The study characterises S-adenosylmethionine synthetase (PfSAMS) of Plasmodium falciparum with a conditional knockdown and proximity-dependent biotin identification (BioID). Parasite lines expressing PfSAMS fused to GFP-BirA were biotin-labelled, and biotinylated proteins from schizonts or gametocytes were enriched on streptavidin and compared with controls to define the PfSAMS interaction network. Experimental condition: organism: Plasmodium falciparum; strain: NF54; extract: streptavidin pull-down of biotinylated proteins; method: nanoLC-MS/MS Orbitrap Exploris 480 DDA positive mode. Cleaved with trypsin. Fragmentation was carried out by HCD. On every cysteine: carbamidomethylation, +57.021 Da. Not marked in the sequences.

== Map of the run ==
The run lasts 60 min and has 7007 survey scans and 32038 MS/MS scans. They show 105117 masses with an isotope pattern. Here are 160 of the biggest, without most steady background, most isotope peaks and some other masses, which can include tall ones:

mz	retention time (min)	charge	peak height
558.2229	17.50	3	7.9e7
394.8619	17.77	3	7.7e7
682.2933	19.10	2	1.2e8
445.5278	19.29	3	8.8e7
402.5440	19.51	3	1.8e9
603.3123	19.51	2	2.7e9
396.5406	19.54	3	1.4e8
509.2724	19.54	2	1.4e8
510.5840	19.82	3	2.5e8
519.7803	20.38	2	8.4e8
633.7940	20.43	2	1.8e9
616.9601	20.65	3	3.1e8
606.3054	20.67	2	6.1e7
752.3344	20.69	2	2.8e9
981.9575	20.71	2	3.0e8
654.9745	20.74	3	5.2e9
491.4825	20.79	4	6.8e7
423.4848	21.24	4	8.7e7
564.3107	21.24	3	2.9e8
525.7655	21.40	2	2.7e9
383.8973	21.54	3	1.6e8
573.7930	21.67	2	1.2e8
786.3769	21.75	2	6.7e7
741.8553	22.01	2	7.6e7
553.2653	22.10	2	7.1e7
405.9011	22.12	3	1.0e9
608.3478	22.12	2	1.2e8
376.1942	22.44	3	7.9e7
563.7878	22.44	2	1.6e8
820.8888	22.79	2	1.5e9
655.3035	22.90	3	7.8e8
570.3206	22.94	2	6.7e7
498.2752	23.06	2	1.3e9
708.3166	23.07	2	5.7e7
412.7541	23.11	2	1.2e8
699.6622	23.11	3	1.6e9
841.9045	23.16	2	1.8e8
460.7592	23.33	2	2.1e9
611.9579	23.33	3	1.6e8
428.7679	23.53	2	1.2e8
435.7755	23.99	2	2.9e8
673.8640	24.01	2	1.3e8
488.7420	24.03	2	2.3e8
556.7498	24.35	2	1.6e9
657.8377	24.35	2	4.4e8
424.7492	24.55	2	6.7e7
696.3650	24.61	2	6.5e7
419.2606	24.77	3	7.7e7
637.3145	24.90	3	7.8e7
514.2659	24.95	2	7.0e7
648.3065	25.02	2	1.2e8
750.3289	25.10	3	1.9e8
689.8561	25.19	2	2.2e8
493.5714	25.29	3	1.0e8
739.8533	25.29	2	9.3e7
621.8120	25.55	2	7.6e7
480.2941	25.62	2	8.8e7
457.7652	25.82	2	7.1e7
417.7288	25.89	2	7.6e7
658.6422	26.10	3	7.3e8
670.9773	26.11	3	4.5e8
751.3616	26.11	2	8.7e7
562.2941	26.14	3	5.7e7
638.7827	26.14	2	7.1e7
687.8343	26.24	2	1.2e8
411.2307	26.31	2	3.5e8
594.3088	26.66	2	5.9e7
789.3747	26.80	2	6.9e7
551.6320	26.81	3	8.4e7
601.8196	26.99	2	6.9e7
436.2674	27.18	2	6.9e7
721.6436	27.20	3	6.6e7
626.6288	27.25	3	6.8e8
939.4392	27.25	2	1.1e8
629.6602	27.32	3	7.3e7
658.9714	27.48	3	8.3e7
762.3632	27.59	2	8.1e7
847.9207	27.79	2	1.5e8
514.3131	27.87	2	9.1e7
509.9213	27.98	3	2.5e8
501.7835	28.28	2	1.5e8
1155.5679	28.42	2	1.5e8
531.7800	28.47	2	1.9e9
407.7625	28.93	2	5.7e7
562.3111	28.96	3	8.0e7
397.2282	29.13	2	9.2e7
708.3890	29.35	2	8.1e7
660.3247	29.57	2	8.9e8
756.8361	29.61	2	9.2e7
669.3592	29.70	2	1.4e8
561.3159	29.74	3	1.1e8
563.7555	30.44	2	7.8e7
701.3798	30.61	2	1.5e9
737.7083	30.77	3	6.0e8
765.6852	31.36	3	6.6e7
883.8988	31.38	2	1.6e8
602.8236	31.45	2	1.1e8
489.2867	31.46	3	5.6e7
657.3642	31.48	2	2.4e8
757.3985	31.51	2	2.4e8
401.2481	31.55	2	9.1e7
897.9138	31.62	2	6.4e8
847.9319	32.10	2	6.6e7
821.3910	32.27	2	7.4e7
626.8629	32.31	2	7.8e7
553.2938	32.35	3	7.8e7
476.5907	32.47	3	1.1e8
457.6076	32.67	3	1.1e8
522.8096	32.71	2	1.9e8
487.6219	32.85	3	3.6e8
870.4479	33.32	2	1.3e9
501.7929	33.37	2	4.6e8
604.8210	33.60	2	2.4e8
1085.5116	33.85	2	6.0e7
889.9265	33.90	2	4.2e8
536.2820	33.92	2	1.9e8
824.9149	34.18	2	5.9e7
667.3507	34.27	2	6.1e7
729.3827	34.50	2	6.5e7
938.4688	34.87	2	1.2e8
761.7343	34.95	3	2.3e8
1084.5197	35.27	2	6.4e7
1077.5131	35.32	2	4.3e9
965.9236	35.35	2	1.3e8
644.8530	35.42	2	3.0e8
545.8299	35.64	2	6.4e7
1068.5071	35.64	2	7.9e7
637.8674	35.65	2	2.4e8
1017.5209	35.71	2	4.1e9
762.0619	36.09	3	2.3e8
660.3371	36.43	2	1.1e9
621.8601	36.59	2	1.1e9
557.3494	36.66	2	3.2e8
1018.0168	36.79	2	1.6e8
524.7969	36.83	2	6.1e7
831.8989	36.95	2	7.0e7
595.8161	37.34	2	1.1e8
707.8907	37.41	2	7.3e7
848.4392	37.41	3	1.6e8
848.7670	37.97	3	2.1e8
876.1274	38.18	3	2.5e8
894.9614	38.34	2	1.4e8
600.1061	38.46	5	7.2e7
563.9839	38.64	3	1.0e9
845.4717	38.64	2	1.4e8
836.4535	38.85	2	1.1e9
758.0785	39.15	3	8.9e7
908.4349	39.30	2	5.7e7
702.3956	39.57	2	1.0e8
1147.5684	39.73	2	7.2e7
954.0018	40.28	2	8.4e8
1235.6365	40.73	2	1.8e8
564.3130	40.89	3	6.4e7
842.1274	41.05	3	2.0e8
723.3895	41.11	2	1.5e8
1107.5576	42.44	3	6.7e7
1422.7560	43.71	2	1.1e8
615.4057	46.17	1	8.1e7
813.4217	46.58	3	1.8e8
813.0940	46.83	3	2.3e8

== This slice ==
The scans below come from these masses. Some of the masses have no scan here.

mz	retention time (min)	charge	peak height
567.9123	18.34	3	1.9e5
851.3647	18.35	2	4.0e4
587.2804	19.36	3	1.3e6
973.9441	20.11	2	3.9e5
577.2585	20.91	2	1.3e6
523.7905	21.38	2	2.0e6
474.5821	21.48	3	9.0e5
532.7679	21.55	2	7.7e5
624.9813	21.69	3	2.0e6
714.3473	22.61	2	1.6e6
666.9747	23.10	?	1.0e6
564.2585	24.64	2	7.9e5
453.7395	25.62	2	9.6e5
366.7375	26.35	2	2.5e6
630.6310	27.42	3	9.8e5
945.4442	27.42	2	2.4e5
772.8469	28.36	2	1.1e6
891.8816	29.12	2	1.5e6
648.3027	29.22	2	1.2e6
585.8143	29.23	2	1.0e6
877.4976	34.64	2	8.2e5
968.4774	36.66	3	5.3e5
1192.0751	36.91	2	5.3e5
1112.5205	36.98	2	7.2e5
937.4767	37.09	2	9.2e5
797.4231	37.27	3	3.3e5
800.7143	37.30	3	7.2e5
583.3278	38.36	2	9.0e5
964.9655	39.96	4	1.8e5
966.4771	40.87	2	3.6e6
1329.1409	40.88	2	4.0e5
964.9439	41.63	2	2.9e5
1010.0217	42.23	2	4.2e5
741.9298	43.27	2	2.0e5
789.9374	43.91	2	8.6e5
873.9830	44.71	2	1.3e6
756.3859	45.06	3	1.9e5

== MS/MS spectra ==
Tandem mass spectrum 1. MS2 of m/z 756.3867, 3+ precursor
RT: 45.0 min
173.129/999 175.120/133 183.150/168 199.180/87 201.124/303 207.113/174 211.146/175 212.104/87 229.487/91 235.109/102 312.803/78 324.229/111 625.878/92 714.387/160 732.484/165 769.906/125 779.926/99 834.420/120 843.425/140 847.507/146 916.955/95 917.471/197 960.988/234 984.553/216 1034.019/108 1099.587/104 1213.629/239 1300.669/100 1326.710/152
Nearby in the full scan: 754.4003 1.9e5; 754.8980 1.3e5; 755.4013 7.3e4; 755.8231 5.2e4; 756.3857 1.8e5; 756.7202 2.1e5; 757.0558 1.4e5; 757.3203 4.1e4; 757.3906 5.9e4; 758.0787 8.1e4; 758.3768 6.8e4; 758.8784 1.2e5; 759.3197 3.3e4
Fragment ions:
175.120: y1 +R
732.484: y6
847.507: y7 +D
984.553: y8 +H
1099.587: y9 +D
1213.629: y10 +N
1326.710: y11 +L
714.387: y12++ +T
843.425: y14++ +EE
1034.019: y17++ +FSF
201.124: b2 +SL
916.955: b16++
769.906: y13-H2O++
834.420: y14-H2O++
173.129: a2
207.113: int(FS-CO)
235.109: int(FS)
Proposed peptides:
#1 SLFSFEETLNDHDALLLFR: 99%

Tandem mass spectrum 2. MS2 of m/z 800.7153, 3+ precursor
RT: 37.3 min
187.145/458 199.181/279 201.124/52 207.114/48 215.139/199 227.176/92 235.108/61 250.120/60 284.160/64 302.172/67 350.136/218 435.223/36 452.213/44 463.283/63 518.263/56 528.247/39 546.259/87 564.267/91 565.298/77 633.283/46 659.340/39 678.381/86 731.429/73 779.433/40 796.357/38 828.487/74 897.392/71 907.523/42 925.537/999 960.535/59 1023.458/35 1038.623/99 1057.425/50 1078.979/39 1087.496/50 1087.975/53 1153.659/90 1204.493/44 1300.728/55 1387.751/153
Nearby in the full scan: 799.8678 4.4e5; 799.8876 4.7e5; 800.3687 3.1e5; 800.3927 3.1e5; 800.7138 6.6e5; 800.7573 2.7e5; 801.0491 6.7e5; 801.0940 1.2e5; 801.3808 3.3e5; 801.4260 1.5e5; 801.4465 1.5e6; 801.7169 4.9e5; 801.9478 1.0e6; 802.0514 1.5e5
Fragment ions:
518.263: y4
633.283: y5 +D
796.357: y6 +Y
897.392: y7 +T
1057.425: y8 +C
1204.493: y9 +F
1087.496: y17++
227.176: b2 +LL
1078.979: y17-NH3++
199.181: a2
Proposed peptides:
#1 LLESLQFHDLFCTYDQNEK: 90%
Probable second peptide in the scan: TISFDIPPQEILTK (2+, m/z 801.45): b2 215.139, b3 302.172, b5 564.267, y6 731.429, y7 828.487, y8 925.537, y9 1038.623, y12 1387.751

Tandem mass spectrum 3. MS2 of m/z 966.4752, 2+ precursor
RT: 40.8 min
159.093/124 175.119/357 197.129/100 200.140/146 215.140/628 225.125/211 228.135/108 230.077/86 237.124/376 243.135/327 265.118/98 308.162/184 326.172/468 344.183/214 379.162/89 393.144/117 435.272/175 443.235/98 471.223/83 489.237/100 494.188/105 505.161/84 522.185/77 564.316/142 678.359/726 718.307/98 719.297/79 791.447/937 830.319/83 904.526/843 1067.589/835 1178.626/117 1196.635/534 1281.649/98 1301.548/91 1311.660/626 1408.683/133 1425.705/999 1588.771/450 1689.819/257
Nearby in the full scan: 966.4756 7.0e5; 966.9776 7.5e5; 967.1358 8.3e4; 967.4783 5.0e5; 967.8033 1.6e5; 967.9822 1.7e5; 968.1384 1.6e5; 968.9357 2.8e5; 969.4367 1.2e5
Fragment ions:
175.119: y1 +R
435.272: y3 +FI
564.316: y4 +E
678.359: y5 +N
791.447: y6 +I
904.526: y7 +I
1067.589: y8 +Y
1196.635: y9 +E
1311.660: y10 +D
1425.705: y11 +N
1588.771: y12 +Y
1689.819: y13 +T
243.135: b2 +EL
344.183: b3 +T
1178.626: y9-H2O
1408.683: y11-NH3
225.125: b2-H2O
326.172: b3-H2O
489.237: b4-H2O
718.307: b6-H2O
719.297: b6-NH3
215.140: a2
200.140: int(IN-CO)
228.135: int(IN)
230.077: int(ND)
237.124: int(TY-CO)
265.118: int(TY)
379.162: int(TYN)
393.144: int(YND)
494.188: int(TYND)
522.185: int(YNDE)
Proposed peptides:
#1 ELTYNDEYIINEFIR: 99%

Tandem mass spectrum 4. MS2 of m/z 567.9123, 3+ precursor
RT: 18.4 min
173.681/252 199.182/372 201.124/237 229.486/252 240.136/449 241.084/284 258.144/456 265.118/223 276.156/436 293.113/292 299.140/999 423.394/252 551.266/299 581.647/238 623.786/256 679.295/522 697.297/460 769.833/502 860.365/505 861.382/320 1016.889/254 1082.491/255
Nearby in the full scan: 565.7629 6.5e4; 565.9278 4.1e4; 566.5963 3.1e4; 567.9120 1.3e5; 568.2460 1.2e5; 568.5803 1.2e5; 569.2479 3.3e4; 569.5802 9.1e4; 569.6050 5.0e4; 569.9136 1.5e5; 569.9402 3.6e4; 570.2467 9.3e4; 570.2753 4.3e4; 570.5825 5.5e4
Fragment ions:
276.156: y2 +EK
697.297: y5 +YEE
860.365: y6 +Y
623.786: y9++ +EEK
769.833: y11++ +YE
258.144: y2-H2O
679.295: y5-H2O
299.140: a2
265.118: int(YE-CO)
293.113: int(YE)
Proposed peptides:
#1 YYEEEKYYEEEK: 90%

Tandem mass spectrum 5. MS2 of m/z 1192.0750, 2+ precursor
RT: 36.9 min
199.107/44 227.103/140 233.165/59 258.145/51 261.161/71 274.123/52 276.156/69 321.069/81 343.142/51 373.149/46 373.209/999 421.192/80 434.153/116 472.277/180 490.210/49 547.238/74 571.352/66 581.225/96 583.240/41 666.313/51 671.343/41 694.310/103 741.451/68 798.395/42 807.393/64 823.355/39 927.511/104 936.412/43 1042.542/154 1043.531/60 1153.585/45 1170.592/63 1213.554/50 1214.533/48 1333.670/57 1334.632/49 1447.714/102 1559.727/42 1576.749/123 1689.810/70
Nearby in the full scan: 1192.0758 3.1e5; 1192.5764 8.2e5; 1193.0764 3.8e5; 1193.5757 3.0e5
Fragment ions:
276.156: y2 +EK
373.209: y3 +P
472.277: y4 +V
571.352: y5 +V
741.451: y7 +GI
927.511: y9 +GE
1042.542: y10 +N(+0.98)
1170.592: y11 +Q
1333.670: y12 +Y
1447.714: y13 +N
1576.749: y14 +E
261.161: b2 +FL
421.192: b3 +C
581.225: b4 +C
694.310: b5 +L
807.393: b6 +L
1213.554: b9 +ENY
258.145: y2-H2O
1153.585: y11-NH3
1559.727: y14-NH3
233.165: a2
666.313: a5
199.107: int(PE-CO)
227.103: int(PE)
274.123: int(LC)
321.069: int(CC)
434.153: int(LCC)
547.238: int(LCCL)
Proposed peptides:
#1 FLCCLLENYQN(+0.98)GEGIVVPEK: 98%

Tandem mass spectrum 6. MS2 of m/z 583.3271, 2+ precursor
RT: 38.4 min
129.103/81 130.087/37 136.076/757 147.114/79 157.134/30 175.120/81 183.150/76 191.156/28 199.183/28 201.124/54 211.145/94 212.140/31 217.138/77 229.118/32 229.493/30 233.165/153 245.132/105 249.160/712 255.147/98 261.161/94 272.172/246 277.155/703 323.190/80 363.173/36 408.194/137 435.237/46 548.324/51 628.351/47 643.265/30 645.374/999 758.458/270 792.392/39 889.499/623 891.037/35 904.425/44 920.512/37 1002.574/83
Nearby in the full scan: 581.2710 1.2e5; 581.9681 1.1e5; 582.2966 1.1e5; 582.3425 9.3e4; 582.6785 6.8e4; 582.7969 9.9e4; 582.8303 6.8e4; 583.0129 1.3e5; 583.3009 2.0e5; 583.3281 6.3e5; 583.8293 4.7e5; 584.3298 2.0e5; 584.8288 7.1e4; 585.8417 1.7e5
Fragment ions:
175.120: y1 +R
272.172: y2 +P
435.237: y3 +Y
548.324: y4 +L
645.374: y5 +P
323.190: y5++
758.458: y6 +L
889.499: y7 +M
1002.574: y8 +L
277.155: b2 +YL
408.194: b3 +M
255.147: y2-NH3
628.351: y5-NH3
249.160: a2
183.150: int(LP-CO)
211.145: int(LP)
217.138: int(LM-CO)
245.132: int(LM)
136.076: immonium Y
Proposed peptides:
#1 YLMLPLYPR: 99%

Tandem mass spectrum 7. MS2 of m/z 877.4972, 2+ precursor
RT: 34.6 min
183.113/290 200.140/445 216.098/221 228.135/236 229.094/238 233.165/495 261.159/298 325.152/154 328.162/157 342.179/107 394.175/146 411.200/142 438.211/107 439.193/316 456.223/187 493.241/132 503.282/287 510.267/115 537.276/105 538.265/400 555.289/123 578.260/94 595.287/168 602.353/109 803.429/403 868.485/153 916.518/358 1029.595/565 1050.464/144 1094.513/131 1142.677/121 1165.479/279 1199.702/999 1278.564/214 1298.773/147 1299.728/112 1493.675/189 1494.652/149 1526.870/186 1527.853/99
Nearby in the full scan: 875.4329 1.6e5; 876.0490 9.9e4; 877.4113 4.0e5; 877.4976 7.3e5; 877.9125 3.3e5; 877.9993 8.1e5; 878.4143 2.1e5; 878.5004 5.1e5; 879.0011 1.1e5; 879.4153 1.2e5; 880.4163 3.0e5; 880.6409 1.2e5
Fragment ions:
503.282: y4
602.353: y5 +V
803.429: y7 +SN
916.518: y8 +I
1029.595: y9 +L
1142.677: y10 +I
1199.702: y11 +G
1298.773: y12 +V
1526.870: y14 +NN
228.135: b2 +QV
342.179: b3 +N
456.223: b4 +N
555.289: b5 +V
325.152: b3-NH3
438.211: b4-H2O
439.193: b4-NH3
537.276: b5-H2O
538.265: b5-NH3
595.287: b6-NH3
200.140: a2
868.485: precursor-H2O++
229.094: int(NN)
328.162: int(VNN)
Proposed peptides:
#1 QVNNVGILISNVNLEK: 99%

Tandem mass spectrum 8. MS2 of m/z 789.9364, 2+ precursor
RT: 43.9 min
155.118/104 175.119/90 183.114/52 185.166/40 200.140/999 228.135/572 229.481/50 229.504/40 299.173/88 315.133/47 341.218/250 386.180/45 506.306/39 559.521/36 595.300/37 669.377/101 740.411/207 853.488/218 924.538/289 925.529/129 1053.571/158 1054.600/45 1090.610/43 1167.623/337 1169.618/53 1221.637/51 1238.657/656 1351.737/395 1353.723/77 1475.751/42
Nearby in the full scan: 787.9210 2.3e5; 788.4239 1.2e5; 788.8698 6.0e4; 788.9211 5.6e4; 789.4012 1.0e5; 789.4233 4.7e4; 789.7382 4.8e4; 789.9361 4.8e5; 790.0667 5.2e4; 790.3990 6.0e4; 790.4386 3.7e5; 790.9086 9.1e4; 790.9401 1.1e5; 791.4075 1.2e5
Fragment ions:
175.119: y1 +R
506.306: y4 +FLA
669.377: y5 +Y
740.411: y6 +A
853.488: y7 +L
924.538: y8 +A
1053.571: y9 +E
1167.623: y10 +N
1238.657: y11 +A
1351.737: y12 +I
228.135: b2 +NI
341.218: b3 +I
1221.637: y11-NH3
200.140: a2
299.173: int(IAN)
315.133: int(ANE)
Proposed peptides:
#1 NIIANEALAYFLAR: 99%

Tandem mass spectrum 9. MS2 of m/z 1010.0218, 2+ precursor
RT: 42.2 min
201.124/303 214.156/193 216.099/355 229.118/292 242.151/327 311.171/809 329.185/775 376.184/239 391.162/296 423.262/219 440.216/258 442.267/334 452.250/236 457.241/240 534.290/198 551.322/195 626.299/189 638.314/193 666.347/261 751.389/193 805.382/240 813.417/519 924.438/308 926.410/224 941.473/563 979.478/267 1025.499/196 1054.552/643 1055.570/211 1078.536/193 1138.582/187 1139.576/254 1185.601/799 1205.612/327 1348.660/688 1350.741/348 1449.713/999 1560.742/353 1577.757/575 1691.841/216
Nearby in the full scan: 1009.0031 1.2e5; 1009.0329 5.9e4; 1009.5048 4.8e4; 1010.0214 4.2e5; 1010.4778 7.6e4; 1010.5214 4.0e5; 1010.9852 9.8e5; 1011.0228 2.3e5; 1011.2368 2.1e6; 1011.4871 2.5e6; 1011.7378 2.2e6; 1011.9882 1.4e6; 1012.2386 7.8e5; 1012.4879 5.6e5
Fragment ions:
423.262: y3 +YIK
551.322: y4 +Q
666.347: y5 +D
813.417: y6 +F
941.473: y7 +Q
1054.552: y8 +I
1185.601: y9 +M
1348.660: y10 +Y
1449.713: y11 +T
1577.757: y12 +Q
201.124: b2 +LS
329.185: b3 +Q
442.267: b4 +L
534.290: y4-NH3
1560.742: y12-NH3
311.171: b3-H2O
214.156: int(QL-CO)
216.099: int(SQ)
242.151: int(QL)
391.162: int(QFD)
457.241: int(SQLQ)
Proposed peptides:
#1 LSQLQTYMIQFDQYIK: 99%

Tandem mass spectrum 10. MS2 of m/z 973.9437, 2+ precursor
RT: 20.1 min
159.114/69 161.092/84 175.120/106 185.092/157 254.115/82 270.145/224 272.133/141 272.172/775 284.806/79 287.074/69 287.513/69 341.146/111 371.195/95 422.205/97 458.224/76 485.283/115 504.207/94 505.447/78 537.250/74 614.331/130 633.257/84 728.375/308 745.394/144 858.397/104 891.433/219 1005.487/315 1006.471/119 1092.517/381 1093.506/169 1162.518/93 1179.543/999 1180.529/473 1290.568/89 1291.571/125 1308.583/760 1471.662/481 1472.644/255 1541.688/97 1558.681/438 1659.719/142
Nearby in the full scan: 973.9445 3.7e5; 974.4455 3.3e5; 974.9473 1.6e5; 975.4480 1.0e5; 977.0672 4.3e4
Fragment ions:
175.120: y1 +R
272.172: y2 +P
485.283: y4 +NV
614.331: y5 +E
728.375: y6 +N
891.433: y7 +Y
1005.487: y8 +N
1092.517: y9 +S
1179.543: y10 +S
1308.583: y11 +E
1471.662: y12 +Y
1558.681: y13 +S
1659.719: y14 +T
1162.518: y10-NH3
1290.568: y11-H2O
1291.571: y11-NH3
270.145: b3-H2O
371.195: b4-H2O
458.224: b5-H2O
159.114: a2
Proposed peptides:
#1 VSTTSYESSNYNENVPR: 99%

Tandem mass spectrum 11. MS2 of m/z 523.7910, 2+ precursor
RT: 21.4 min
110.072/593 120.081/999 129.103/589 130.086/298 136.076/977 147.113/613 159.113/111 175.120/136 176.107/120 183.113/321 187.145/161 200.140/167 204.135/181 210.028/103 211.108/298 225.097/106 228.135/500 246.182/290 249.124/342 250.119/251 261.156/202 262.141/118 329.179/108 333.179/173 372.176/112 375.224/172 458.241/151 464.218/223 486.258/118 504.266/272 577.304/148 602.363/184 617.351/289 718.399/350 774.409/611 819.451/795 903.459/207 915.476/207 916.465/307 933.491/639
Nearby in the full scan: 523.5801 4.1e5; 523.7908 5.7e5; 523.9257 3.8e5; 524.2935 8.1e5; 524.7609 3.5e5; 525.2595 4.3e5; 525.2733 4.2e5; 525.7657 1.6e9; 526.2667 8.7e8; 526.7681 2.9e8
Fragment ions:
147.113: y1 +K
246.182: y2 +V
375.224: y3 +E
504.266: y4 +E
617.351: y5 +L
718.399: y6 +T
819.451: y7 +T
933.491: y8 +N
228.135: b2 +IN
329.179: b3 +T
129.103: y1-H2O
130.086: y1-NH3
486.258: y4-H2O
915.476: y8-H2O
916.465: y8-NH3
458.241: y8-H2O++
211.108: b2-NH3
200.140: a2
372.176: int(LEE)
Proposed peptides:
#1 INTTLEEVK: 99%

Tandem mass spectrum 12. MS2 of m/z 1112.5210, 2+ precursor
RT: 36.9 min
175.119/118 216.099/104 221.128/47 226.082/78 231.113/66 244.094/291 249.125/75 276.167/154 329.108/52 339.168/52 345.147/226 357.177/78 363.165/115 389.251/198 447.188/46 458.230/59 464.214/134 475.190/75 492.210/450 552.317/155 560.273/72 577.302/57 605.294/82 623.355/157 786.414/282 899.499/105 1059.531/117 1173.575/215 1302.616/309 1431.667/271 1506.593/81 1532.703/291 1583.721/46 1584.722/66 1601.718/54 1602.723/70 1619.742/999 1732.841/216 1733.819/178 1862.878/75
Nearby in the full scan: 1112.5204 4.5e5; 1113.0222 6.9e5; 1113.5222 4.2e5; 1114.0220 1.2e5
Fragment ions:
175.119: y1 +R
276.167: y2 +T
389.251: y3 +I
552.317: y4 +Y
623.355: y5 +A
786.414: y6 +Y
899.499: y7 +I
1059.531: y8 +C
1173.575: y9 +N
1302.616: y10 +E
1431.667: y11 +E
1532.703: y12 +T
1619.742: y13 +S
1732.841: y14 +I
249.125: b2 +FT
363.165: b3 +N
492.210: b4 +E
605.294: b5 +I
1601.718: y13-H2O
1602.723: y13-NH3
231.113: b2-H2O
221.128: a2
464.214: a4
577.302: a5
216.099: int(TN)
226.082: int(NE-H2O)
244.094: int(NE)
339.168: int(NEI-H2O)
357.177: int(NEI)
Proposed peptides:
#1 FTNEISTEENCIYAYITR: 99%

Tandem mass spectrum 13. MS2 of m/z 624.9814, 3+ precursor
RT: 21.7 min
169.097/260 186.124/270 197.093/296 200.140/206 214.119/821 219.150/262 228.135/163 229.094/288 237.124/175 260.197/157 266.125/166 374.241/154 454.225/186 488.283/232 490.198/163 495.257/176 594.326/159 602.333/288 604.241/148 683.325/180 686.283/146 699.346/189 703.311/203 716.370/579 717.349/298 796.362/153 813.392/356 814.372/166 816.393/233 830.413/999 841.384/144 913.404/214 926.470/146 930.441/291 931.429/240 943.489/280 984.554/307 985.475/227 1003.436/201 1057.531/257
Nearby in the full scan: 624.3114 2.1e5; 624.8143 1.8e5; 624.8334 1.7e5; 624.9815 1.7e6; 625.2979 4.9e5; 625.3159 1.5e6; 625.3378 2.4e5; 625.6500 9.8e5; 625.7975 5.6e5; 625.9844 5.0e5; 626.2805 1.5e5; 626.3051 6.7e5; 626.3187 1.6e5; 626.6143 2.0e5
Fragment ions:
260.197: y2 +IK
374.241: y3 +N
488.283: y4 +N
602.333: y5 +N
716.370: y6 +N
830.413: y7 +N
943.489: y8 +L
214.119: b2 +VN
703.311: b6
816.393: b7 +I
930.441: b8 +N
699.346: y6-NH3
813.392: y7-NH3
926.470: y8-NH3
197.093: b2-NH3
686.283: b6-NH3
913.404: b8-NH3
186.124: a2
200.140: int(IN-CO)
228.135: int(IN)
229.094: int(NN)
490.198: int(MDKD)
Proposed peptides:
#1 VNMDKDINLNNNNNIK: 99%

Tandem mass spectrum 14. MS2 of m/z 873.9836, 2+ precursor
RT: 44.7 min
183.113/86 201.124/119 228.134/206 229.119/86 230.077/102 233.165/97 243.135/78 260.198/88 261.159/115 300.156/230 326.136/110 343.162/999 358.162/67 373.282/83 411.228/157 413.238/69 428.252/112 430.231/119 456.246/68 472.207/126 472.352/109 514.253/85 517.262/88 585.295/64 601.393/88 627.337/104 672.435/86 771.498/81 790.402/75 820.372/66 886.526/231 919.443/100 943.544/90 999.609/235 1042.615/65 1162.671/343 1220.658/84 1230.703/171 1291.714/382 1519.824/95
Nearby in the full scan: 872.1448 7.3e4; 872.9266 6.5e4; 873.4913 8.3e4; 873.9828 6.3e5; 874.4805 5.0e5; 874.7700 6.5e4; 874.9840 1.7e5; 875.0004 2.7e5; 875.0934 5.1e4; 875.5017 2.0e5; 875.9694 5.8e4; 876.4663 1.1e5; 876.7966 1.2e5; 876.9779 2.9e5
Fragment ions:
260.198: y2 +LK
373.282: y3 +I
472.352: y4 +V
601.393: y5 +E
672.435: y6 +A
771.498: y7 +V
886.526: y8 +D
999.609: y9 +I
1162.671: y10 +Y
1291.714: y11 +E
1519.824: y13 +DI
228.134: b2 +LN
343.162: b3 +D
456.246: b4 +I
585.295: b5 +E
326.136: b3-NH3
428.252: a4
201.124: int(DI-CO)
229.119: int(DI)
230.077: int(ND)
243.135: int(IE)
300.156: int(VAE)
358.162: int(DIE)
413.238: int(AEVI)
472.207: int(NDIE)
Proposed peptides:
#1 LNDIEYIDVAEVILK: 99%

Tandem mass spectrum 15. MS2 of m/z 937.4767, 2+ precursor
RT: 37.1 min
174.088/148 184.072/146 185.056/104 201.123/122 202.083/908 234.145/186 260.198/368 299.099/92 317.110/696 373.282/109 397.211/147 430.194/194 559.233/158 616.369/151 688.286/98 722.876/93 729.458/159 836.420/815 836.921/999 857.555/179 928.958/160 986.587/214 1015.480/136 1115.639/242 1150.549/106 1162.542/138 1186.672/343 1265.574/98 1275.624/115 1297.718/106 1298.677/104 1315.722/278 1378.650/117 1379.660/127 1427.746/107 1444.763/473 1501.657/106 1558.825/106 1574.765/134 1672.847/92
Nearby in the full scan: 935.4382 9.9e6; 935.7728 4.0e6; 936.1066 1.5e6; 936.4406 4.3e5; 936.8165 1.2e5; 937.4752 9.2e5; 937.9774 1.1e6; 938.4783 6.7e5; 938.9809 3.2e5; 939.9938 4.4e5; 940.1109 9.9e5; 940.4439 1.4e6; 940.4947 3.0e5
Fragment ions:
260.198: y2 +LK
373.282: y3 +I
616.369: y5 +NE
729.458: y6 +L
857.555: y7 +K
986.587: y8 +E
1115.639: y9 +E
1186.672: y10 +A
1315.722: y11 +E
1444.763: y12 +E
722.876: y12++
1672.847: y14 +DI
836.921: y14++
202.083: b2 +NS
317.110: b3 +D
430.194: b4 +I
559.233: b5 +E
688.286: b6 +E
1501.657: b13
1297.718: y11-H2O
1298.677: y11-NH3
1427.746: y12-NH3
184.072: b2-H2O
185.056: b2-NH3
299.099: b3-H2O
174.088: a2
928.958: precursor-NH3++
Proposed peptides:
#1 NSDIEEAEEKLNEILK: 99%

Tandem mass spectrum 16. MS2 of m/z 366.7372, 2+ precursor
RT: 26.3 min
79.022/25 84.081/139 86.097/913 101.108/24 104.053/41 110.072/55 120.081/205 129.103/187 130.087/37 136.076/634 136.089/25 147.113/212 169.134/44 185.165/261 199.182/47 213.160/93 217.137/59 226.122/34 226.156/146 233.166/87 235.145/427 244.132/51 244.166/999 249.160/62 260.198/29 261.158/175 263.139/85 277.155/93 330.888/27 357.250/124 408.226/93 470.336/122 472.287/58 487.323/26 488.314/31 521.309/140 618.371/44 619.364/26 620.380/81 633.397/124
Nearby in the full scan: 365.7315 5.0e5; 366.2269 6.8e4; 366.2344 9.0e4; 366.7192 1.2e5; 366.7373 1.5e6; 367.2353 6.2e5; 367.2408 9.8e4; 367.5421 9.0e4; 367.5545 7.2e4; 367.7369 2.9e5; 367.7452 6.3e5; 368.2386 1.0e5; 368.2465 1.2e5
Fragment ions: none made
Proposed peptides: no peptide assigned

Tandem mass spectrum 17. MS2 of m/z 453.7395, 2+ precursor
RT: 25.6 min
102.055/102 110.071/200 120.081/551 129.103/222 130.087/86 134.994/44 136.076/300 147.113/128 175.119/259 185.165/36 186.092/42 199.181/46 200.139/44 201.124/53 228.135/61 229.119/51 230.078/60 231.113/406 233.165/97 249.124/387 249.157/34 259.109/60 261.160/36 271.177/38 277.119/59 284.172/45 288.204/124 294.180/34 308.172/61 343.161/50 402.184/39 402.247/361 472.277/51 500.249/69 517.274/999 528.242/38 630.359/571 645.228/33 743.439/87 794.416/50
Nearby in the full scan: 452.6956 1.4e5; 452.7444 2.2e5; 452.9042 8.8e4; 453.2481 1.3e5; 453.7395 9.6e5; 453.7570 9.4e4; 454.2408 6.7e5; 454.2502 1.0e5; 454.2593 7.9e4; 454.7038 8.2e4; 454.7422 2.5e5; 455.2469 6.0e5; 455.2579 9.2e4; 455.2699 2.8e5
Fragment ions:
175.119: y1 +R
288.204: y2 +L
402.247: y3 +N
517.274: y4 +D
630.359: y5 +I
277.119: b2 +EF
271.177: y2-NH3
500.249: y4-NH3
259.109: b2-H2O
102.055: a1
249.124: a2
200.139: int(NL-CO)
201.124: int(ID-CO)
228.135: int(NL)
229.119: int(ID)
230.078: int(DN)
233.165: int(FI-CO)
261.160: int(FI)
343.161: int(IDN)
120.081: immonium F
Proposed peptides:
#1 EFIDNLR: 99%

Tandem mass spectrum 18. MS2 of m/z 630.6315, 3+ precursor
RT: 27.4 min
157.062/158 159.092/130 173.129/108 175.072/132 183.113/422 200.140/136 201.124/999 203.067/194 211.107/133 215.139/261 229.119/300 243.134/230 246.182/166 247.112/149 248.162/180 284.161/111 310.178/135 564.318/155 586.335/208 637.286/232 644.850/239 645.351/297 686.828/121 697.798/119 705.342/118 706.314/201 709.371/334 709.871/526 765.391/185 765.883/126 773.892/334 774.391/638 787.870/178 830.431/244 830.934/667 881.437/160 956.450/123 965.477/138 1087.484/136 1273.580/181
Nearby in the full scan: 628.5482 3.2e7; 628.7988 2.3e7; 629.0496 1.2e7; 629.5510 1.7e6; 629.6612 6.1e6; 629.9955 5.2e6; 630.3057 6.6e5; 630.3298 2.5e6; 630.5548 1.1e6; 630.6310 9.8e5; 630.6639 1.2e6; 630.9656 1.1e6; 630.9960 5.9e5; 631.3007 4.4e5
Fragment ions:
248.162: y2 +TK
705.342: y6
956.450: y8 +NH
1087.484: y9 +M
1273.580: y10 +W
637.286: y10++
686.828: y11++ +V
787.870: y13++ +TT
203.067: b2 +SD
175.072: a2
159.092: immonium W
Proposed peptides:
#1 SDITTVWMNHNDEVTK: 99%

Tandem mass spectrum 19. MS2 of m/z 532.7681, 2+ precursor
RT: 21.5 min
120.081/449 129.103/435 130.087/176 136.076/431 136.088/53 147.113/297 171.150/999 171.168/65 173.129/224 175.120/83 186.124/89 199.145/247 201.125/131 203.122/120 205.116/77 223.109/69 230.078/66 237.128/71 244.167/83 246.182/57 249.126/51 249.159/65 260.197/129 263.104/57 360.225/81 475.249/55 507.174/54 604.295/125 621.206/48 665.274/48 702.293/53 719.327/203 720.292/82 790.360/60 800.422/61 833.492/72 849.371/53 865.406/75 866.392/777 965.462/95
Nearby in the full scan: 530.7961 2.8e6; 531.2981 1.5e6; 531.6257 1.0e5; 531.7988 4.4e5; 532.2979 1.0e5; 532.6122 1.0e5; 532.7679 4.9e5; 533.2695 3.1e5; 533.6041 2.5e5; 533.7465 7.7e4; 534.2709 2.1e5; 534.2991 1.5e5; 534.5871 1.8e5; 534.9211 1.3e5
Fragment ions:
147.113: y1 +K
246.182: y2 +V
360.225: y3 +N
475.249: y4 +D
604.295: y5 +E
719.327: y6 +D
866.392: y7 +F
965.462: y8 +V
199.145: b2 +VV
129.103: y1-H2O
130.087: y1-NH3
702.293: y6-NH3
849.371: y7-NH3
171.150: a2
230.078: int(DN)
263.104: int(FD)
507.174: int(FDED)
120.081: immonium F
Proposed peptides:
#1 VVFDEDNVK: 99%

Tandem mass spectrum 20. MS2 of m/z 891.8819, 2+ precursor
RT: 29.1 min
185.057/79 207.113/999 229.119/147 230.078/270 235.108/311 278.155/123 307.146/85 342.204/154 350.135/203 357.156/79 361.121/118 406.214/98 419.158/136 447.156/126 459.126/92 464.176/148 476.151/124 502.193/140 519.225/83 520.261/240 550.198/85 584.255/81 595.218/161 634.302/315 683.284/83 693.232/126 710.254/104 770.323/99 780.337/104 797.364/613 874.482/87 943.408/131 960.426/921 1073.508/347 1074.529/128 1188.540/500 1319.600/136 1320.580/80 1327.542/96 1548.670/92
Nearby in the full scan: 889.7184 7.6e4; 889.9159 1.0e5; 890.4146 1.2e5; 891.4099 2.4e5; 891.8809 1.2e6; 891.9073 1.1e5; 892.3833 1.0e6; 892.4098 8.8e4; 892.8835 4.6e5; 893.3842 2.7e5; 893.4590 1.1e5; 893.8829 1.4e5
Fragment ions:
278.155: y2 +MK
406.214: y3 +Q
520.261: y4 +N
634.302: y5 +N
797.364: y6 +Y
960.426: y7 +Y
1073.508: y8 +I
1188.540: y9 +D
1319.600: y10 +M
1548.670: y12 +DN
235.108: b2 +SF
350.135: b3 +D
464.176: b4 +N
595.218: b5 +M
710.254: b6 +D
780.337: y6-NH3
943.408: y7-NH3
447.156: b4-NH3
693.232: b6-NH3
207.113: a2
229.119: int(DI)
230.078: int(DN)
357.156: int(NNQ)
361.121: int(DNM)
Proposed peptides:
#1 SFDNMDIYYNNQMK: 99%

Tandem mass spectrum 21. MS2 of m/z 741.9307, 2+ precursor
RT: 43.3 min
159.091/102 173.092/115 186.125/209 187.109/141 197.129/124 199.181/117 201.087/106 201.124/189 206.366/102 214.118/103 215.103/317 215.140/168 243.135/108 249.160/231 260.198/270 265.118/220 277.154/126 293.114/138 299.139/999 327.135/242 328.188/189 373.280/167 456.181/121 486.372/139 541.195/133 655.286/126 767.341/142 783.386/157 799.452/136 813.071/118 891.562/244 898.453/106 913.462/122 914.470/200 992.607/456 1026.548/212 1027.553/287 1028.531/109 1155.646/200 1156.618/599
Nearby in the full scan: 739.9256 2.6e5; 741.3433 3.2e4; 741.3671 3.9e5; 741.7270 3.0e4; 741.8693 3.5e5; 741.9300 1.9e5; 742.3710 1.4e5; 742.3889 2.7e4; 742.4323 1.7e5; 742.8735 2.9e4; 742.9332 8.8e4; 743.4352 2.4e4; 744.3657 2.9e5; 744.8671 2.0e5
Fragment ions:
260.198: y2 +LK
373.280: y3 +I
486.372: y4 +L
891.562: y7 +YEL
992.607: y8 +T
215.103: b2 +VD
328.188: b3 +I
187.109: a2
Proposed peptides:
#1 VDIYTYELLILK: 99%

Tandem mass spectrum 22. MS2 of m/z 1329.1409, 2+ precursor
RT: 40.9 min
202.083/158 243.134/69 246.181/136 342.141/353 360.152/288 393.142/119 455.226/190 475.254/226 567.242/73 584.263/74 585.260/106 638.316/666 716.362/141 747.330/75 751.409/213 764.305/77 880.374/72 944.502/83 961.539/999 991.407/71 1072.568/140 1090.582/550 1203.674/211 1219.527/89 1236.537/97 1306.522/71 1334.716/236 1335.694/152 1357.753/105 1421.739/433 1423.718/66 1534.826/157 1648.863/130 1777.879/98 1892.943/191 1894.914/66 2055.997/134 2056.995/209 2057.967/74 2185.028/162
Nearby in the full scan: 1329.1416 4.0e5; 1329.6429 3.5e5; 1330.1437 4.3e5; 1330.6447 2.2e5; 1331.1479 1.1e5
Fragment ions:
246.181: y2 +VK
475.254: y4 +ND
638.316: y5 +Y
751.409: y6 +I
961.539: y8 +PL
1090.582: y9 +E
1203.674: y10 +I
1334.716: y11 +M
1421.739: y12 +S
1534.826: y13 +L
1648.863: y14 +N
1892.943: y16 +DE
2055.997: y17 +Y
2185.028: y18 +E
202.083: b2 +NS
360.152: b4 +GT
880.374: b8
1236.537: b11 +ENL
944.502: y8-NH3
1072.568: y9-H2O
342.141: b4-H2O
455.226: b5-H2O
584.263: b6-H2O
585.260: b6-NH3
747.330: b7-H2O
991.407: b9-H2O
1219.527: b11-NH3
243.134: int(IE)
393.142: int(YND)
716.362: int(PLIYND)
2056.995: y17 isotope
Proposed peptides:
#1 NSGTIEYDENLSMIEPLIYNDVK: 99%

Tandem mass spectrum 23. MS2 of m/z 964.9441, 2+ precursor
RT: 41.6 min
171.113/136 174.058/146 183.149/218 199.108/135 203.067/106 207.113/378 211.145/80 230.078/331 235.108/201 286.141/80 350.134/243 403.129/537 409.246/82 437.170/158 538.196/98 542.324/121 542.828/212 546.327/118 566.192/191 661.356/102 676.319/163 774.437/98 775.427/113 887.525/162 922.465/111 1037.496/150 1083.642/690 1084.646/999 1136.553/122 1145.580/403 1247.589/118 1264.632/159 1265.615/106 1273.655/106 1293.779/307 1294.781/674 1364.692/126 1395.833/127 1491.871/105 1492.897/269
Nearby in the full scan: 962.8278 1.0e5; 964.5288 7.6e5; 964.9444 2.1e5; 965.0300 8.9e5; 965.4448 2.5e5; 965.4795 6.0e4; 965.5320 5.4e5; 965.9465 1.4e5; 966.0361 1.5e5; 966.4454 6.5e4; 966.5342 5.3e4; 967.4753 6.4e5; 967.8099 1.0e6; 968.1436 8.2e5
Fragment ions:
676.319: y5
922.465: y7 +FV
1037.496: y8 +D
1136.553: y9 +V
1264.632: y10 +Q
174.058: b1 +(+42.01)-M
403.129: b3 +ND
566.192: b4 +Y
1247.589: y10-NH3
538.196: a4
Proposed peptides:
#1 (+42.01)-MNDYVQVDFVHNMFK: 99%

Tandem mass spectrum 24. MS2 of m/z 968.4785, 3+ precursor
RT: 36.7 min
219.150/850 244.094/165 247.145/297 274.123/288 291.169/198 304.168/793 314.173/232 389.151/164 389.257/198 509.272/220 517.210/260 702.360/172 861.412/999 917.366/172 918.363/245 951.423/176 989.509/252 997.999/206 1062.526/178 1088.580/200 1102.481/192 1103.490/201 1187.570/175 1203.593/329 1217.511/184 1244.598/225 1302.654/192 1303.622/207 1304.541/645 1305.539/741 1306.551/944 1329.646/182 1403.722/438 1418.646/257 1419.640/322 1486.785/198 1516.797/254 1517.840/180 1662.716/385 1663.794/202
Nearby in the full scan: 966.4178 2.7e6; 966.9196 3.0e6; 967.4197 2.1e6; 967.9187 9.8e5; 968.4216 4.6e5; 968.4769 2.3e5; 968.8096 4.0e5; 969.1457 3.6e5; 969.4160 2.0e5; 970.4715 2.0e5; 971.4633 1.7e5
Fragment ions:
861.412: y8
989.509: y9 +K
1088.580: y10 +V
1203.593: y11 +D
1302.654: y12 +V
1403.722: y13 +T
702.360: y13++
1516.797: y14 +I
247.145: b2 +FV
304.168: b3 +G
219.150: a2
314.173: int(VDV)
Proposed peptides:
#1 FVGLNSYEDNTFITVDVKPGWSEGTK: 90%

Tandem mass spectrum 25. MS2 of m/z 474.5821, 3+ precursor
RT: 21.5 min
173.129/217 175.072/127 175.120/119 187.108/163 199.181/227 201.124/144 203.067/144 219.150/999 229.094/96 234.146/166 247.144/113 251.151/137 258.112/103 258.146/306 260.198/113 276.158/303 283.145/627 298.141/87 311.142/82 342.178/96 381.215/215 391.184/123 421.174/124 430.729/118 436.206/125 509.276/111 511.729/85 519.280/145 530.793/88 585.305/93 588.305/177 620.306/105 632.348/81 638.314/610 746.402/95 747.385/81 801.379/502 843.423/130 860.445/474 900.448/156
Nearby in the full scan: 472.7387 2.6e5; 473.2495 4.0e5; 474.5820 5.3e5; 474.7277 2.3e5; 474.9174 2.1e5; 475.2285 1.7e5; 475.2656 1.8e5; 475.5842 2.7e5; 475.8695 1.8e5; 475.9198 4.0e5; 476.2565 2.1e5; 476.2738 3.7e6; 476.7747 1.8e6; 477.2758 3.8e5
Fragment ions:
276.158: y2 +EK
391.184: y3 +D
519.280: y4 +K
746.402: y6 +NI
860.445: y7 +N
430.729: y7++
530.793: y9++ +SI
588.305: y10++ +D
247.144: b2 +FV
638.314: b11++
258.146: y2-H2O
843.423: y7-NH3
219.150: a2
173.129: int(SI-CO)
175.072: int(DS-CO)
201.124: int(SI)
203.067: int(DS)
229.094: int(NN)
342.178: int(INN)
Proposed peptides:
#1 FVDSINNIKDEK: 99%

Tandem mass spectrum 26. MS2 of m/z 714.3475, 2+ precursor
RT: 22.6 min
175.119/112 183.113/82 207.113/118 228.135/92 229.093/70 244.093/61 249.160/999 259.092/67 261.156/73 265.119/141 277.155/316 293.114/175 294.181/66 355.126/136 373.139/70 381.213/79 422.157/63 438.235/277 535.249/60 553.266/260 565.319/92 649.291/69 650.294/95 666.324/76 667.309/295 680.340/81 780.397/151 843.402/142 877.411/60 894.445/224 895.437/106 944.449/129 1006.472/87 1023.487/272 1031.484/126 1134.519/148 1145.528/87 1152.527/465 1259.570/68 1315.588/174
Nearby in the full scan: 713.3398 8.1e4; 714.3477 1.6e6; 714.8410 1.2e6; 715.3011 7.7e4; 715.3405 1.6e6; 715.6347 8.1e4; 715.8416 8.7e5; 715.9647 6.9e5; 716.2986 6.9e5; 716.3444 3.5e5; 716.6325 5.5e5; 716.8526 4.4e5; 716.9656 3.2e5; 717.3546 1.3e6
Fragment ions:
294.181: y2 +FK
381.213: y3 +S
438.235: y4 +G
666.324: y6 +NN
277.155: b2 +IY
535.249: b4 +EE
649.291: b5 +N
1134.519: b10
249.160: a2
355.126: int(EEN-H2O)
373.139: int(EEN)
422.157: int(YEE)
Proposed peptides:
#1 IYEENLNNGSFK: 99%

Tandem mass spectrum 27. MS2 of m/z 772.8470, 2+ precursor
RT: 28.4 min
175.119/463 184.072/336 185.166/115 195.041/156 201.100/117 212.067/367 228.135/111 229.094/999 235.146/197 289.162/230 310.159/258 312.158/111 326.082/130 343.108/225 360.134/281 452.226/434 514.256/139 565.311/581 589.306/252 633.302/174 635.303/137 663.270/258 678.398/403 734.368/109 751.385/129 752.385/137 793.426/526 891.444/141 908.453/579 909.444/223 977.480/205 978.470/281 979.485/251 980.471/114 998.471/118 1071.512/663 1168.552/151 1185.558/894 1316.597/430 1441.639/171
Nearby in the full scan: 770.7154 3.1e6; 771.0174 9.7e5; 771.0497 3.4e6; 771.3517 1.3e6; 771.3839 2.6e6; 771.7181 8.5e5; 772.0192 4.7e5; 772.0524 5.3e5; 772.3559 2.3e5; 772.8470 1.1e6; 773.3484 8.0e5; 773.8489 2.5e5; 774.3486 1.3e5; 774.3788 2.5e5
Fragment ions:
175.119: y1 +R
289.162: y2 +N
452.226: y3 +Y
565.311: y4 +L
678.398: y5 +I
793.426: y6 +D
908.453: y7 +D
1071.512: y8 +Y
1185.558: y9 +N
1316.597: y10 +M
229.094: b2 +NN
360.134: b3 +M
212.067: b2-NH3
343.108: b3-NH3
201.100: a2
Proposed peptides:
#1 NNMNYDDILYNR: 99%

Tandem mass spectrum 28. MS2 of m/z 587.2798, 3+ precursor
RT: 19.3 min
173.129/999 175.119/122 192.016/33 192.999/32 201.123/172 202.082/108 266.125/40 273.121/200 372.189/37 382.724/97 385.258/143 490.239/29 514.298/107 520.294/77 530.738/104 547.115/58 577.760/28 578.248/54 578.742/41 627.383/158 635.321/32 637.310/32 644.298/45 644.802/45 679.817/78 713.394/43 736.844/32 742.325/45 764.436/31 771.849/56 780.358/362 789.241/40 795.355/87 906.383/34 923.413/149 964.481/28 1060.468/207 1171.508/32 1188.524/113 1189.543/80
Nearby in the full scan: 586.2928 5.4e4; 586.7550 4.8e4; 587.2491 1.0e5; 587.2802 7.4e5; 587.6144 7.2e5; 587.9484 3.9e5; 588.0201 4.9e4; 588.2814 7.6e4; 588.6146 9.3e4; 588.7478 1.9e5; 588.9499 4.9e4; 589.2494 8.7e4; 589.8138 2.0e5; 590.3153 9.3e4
Fragment ions:
175.119: y1 +R
520.294: y4 +TIM
635.321: y5 +D
795.355: y6 +C
923.413: y7 +Q
1060.468: y8 +H
530.738: y8++
1188.524: y9 +Q
644.298: y10++ +V
679.817: y11++ +A
736.844: y12++ +N
780.358: y13++ +S
201.123: b2 +TV
906.383: y7-NH3
1171.508: y9-NH3
771.849: y13-NH3++
173.129: a2
202.082: int(SN)
266.125: int(QH)
273.121: int(SNA)
372.189: int(VSNA)
644.802: y10++ isotope
Proposed peptides:
#1 TVSNAVQHQCDTIMR: 99%

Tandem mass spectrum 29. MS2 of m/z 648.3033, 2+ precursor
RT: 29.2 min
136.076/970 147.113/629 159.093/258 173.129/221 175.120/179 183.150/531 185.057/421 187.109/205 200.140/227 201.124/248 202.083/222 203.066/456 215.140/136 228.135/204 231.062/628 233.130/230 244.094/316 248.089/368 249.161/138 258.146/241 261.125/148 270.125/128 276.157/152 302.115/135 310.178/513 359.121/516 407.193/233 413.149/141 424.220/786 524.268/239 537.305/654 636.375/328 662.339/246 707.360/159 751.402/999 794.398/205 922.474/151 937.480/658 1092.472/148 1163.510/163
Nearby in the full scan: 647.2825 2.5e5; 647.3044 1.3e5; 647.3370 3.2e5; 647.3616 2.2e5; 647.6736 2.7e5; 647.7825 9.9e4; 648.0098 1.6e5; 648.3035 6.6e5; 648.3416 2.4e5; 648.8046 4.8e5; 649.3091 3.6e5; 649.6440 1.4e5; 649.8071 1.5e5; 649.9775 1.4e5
Fragment ions:
147.113: y1 +K
310.178: y2 +Y
424.220: y3 +N
537.305: y4 +I
636.375: y5 +V
751.402: y6 +D
937.480: y7 +W
231.062: b2 +DD
359.121: b3 +Q
407.193: y3-NH3
524.268: y8-H2O++
203.066: a2
200.140: int(IN-CO)
228.135: int(IN)
244.094: int(DQ)
302.115: int(WD)
136.076: immonium Y
159.093: immonium W
Proposed peptides:
#1 DDQWDVINYK: 99%

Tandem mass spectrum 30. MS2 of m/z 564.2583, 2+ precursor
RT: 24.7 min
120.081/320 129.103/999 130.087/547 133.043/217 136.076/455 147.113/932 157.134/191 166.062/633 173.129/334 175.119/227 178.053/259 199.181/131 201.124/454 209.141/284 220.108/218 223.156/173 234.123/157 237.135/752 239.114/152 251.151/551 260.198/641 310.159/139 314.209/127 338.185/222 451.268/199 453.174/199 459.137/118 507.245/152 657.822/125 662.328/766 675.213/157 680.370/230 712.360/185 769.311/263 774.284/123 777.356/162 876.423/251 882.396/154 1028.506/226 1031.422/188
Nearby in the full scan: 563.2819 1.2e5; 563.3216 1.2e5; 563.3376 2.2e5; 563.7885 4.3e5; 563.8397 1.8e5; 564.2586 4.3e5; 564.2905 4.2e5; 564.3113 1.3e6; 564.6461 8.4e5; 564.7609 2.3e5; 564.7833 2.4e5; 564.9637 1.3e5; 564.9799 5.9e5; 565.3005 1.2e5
Fragment ions:
147.113: y1 +K
260.198: y2 +L
129.103: y1-H2O
130.087: y1-NH3
459.137: b4-H2O
133.043: a1
136.076: immonium Y
Proposed peptides:
#1 CDNSYDLLK: 90%

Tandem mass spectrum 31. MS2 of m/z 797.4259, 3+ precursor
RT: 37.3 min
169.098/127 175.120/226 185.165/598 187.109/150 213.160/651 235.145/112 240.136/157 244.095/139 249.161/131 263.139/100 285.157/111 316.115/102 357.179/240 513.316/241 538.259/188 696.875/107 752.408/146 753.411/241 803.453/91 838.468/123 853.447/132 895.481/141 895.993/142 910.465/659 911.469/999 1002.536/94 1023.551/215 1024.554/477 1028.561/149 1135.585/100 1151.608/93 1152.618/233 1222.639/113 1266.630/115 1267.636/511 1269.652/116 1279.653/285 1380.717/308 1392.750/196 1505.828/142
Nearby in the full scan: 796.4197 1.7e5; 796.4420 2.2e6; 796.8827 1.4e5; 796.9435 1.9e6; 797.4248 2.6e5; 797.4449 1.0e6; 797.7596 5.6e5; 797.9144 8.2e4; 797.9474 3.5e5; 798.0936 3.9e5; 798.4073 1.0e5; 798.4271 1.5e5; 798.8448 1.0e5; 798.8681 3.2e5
Fragment ions:
175.120: y1 +R
513.316: y4 +PLQ
1028.561: y9
1222.639: y11 +GH
1279.653: y12 +G
1392.750: y13 +L
696.875: y13++
1505.828: y14 +I
753.411: y14++
838.468: y16++ +AV
895.481: y17++ +N
1002.536: y19++ +DV
187.109: b2 +VS
169.098: b2-H2O
240.136: b3-H2O
1151.608: b12-NH3
285.157: int(VNA)
316.115: int(AED)
Proposed peptides:
#1 VSAEDVNAVILGGHGDLMVPLQR: 99%
Probable second peptide in the scan: VLLDQLGTTISFER (2+, m/z 796.44): b2 213.160, y4 538.259, y7 853.447, y8 910.465, y9 1023.551, y11 1266.630

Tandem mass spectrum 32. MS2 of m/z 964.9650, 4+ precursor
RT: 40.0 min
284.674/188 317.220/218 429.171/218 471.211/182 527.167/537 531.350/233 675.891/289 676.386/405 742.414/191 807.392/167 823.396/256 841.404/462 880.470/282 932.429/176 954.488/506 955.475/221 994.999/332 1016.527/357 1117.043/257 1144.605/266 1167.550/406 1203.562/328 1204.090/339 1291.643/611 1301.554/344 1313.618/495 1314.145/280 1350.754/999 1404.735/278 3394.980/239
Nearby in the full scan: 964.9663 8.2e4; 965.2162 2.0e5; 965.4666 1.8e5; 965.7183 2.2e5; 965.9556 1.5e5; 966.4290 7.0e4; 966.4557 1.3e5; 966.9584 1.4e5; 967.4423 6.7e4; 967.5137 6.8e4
Fragment ions:
317.220: y3 +LGK
531.350: y5 +TL
1350.754: y12
994.999: y17++
1117.043: y19++ +DE
1167.550: y20++ +T
841.404: b9
954.488: b10 +I
823.396: b9-H2O
Proposed peptides:
#1 ELIGAGDQGIMFGYATDETENYMPLTHHYATLLGK: 60%

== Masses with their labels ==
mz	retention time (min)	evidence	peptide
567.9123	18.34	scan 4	YYEEEKYYEEEK
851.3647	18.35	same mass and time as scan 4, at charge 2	YYEEEKYYEEEK
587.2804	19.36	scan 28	TVSNAVQHQCDTIMR
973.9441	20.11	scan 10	VSTTSYESSNYNENVPR
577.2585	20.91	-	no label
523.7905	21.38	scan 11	INTTLEEVK
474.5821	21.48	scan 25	FVDSINNIKDEK
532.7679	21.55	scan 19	VVFDEDNVK
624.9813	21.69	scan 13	VNMDKDINLNNNNNIK
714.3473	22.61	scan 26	IYEENLNNGSFK
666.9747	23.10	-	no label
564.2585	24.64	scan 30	CDNSYDLLK
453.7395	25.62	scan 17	EFIDNLR
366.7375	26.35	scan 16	no label
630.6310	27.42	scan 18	SDITTVWMNHNDEVTK
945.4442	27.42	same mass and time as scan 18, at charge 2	SDITTVWMNHNDEVTK
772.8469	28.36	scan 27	NNMNYDDILYNR
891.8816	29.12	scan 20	SFDNMDIYYNNQMK
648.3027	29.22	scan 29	DDQWDVINYK
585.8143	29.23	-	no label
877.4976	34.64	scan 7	QVNNVGILISNVNLEK
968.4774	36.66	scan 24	FVGLNSYEDNTFITVDVKPGWSEGTK
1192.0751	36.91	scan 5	FLCCLLENYQN(+0.98)GEGIVVPEK
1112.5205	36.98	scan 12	FTNEISTEENCIYAYITR
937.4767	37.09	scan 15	NSDIEEAEEKLNEILK
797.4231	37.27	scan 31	VSAEDVNAVILGGHGDLMVPLQR
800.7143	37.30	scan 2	LLESLQFHDLFCTYDQNEK
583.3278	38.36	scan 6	YLMLPLYPR
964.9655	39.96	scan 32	ELIGAGDQGIMFGYATDETENYMPLTHHYATLLGK (uncertain)
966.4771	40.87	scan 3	ELTYNDEYIINEFIR
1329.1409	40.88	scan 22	NSGTIEYDENLSMIEPLIYNDVK
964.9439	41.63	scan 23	(+42.01)-MNDYVQVDFVHNMFK
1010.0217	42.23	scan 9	LSQLQTYMIQFDQYIK
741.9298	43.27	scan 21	VDIYTYELLILK
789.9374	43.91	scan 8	NIIANEALAYFLAR
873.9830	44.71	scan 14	LNDIEYIDVAEVILK
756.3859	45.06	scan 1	SLFSFEETLNDHDALLLFR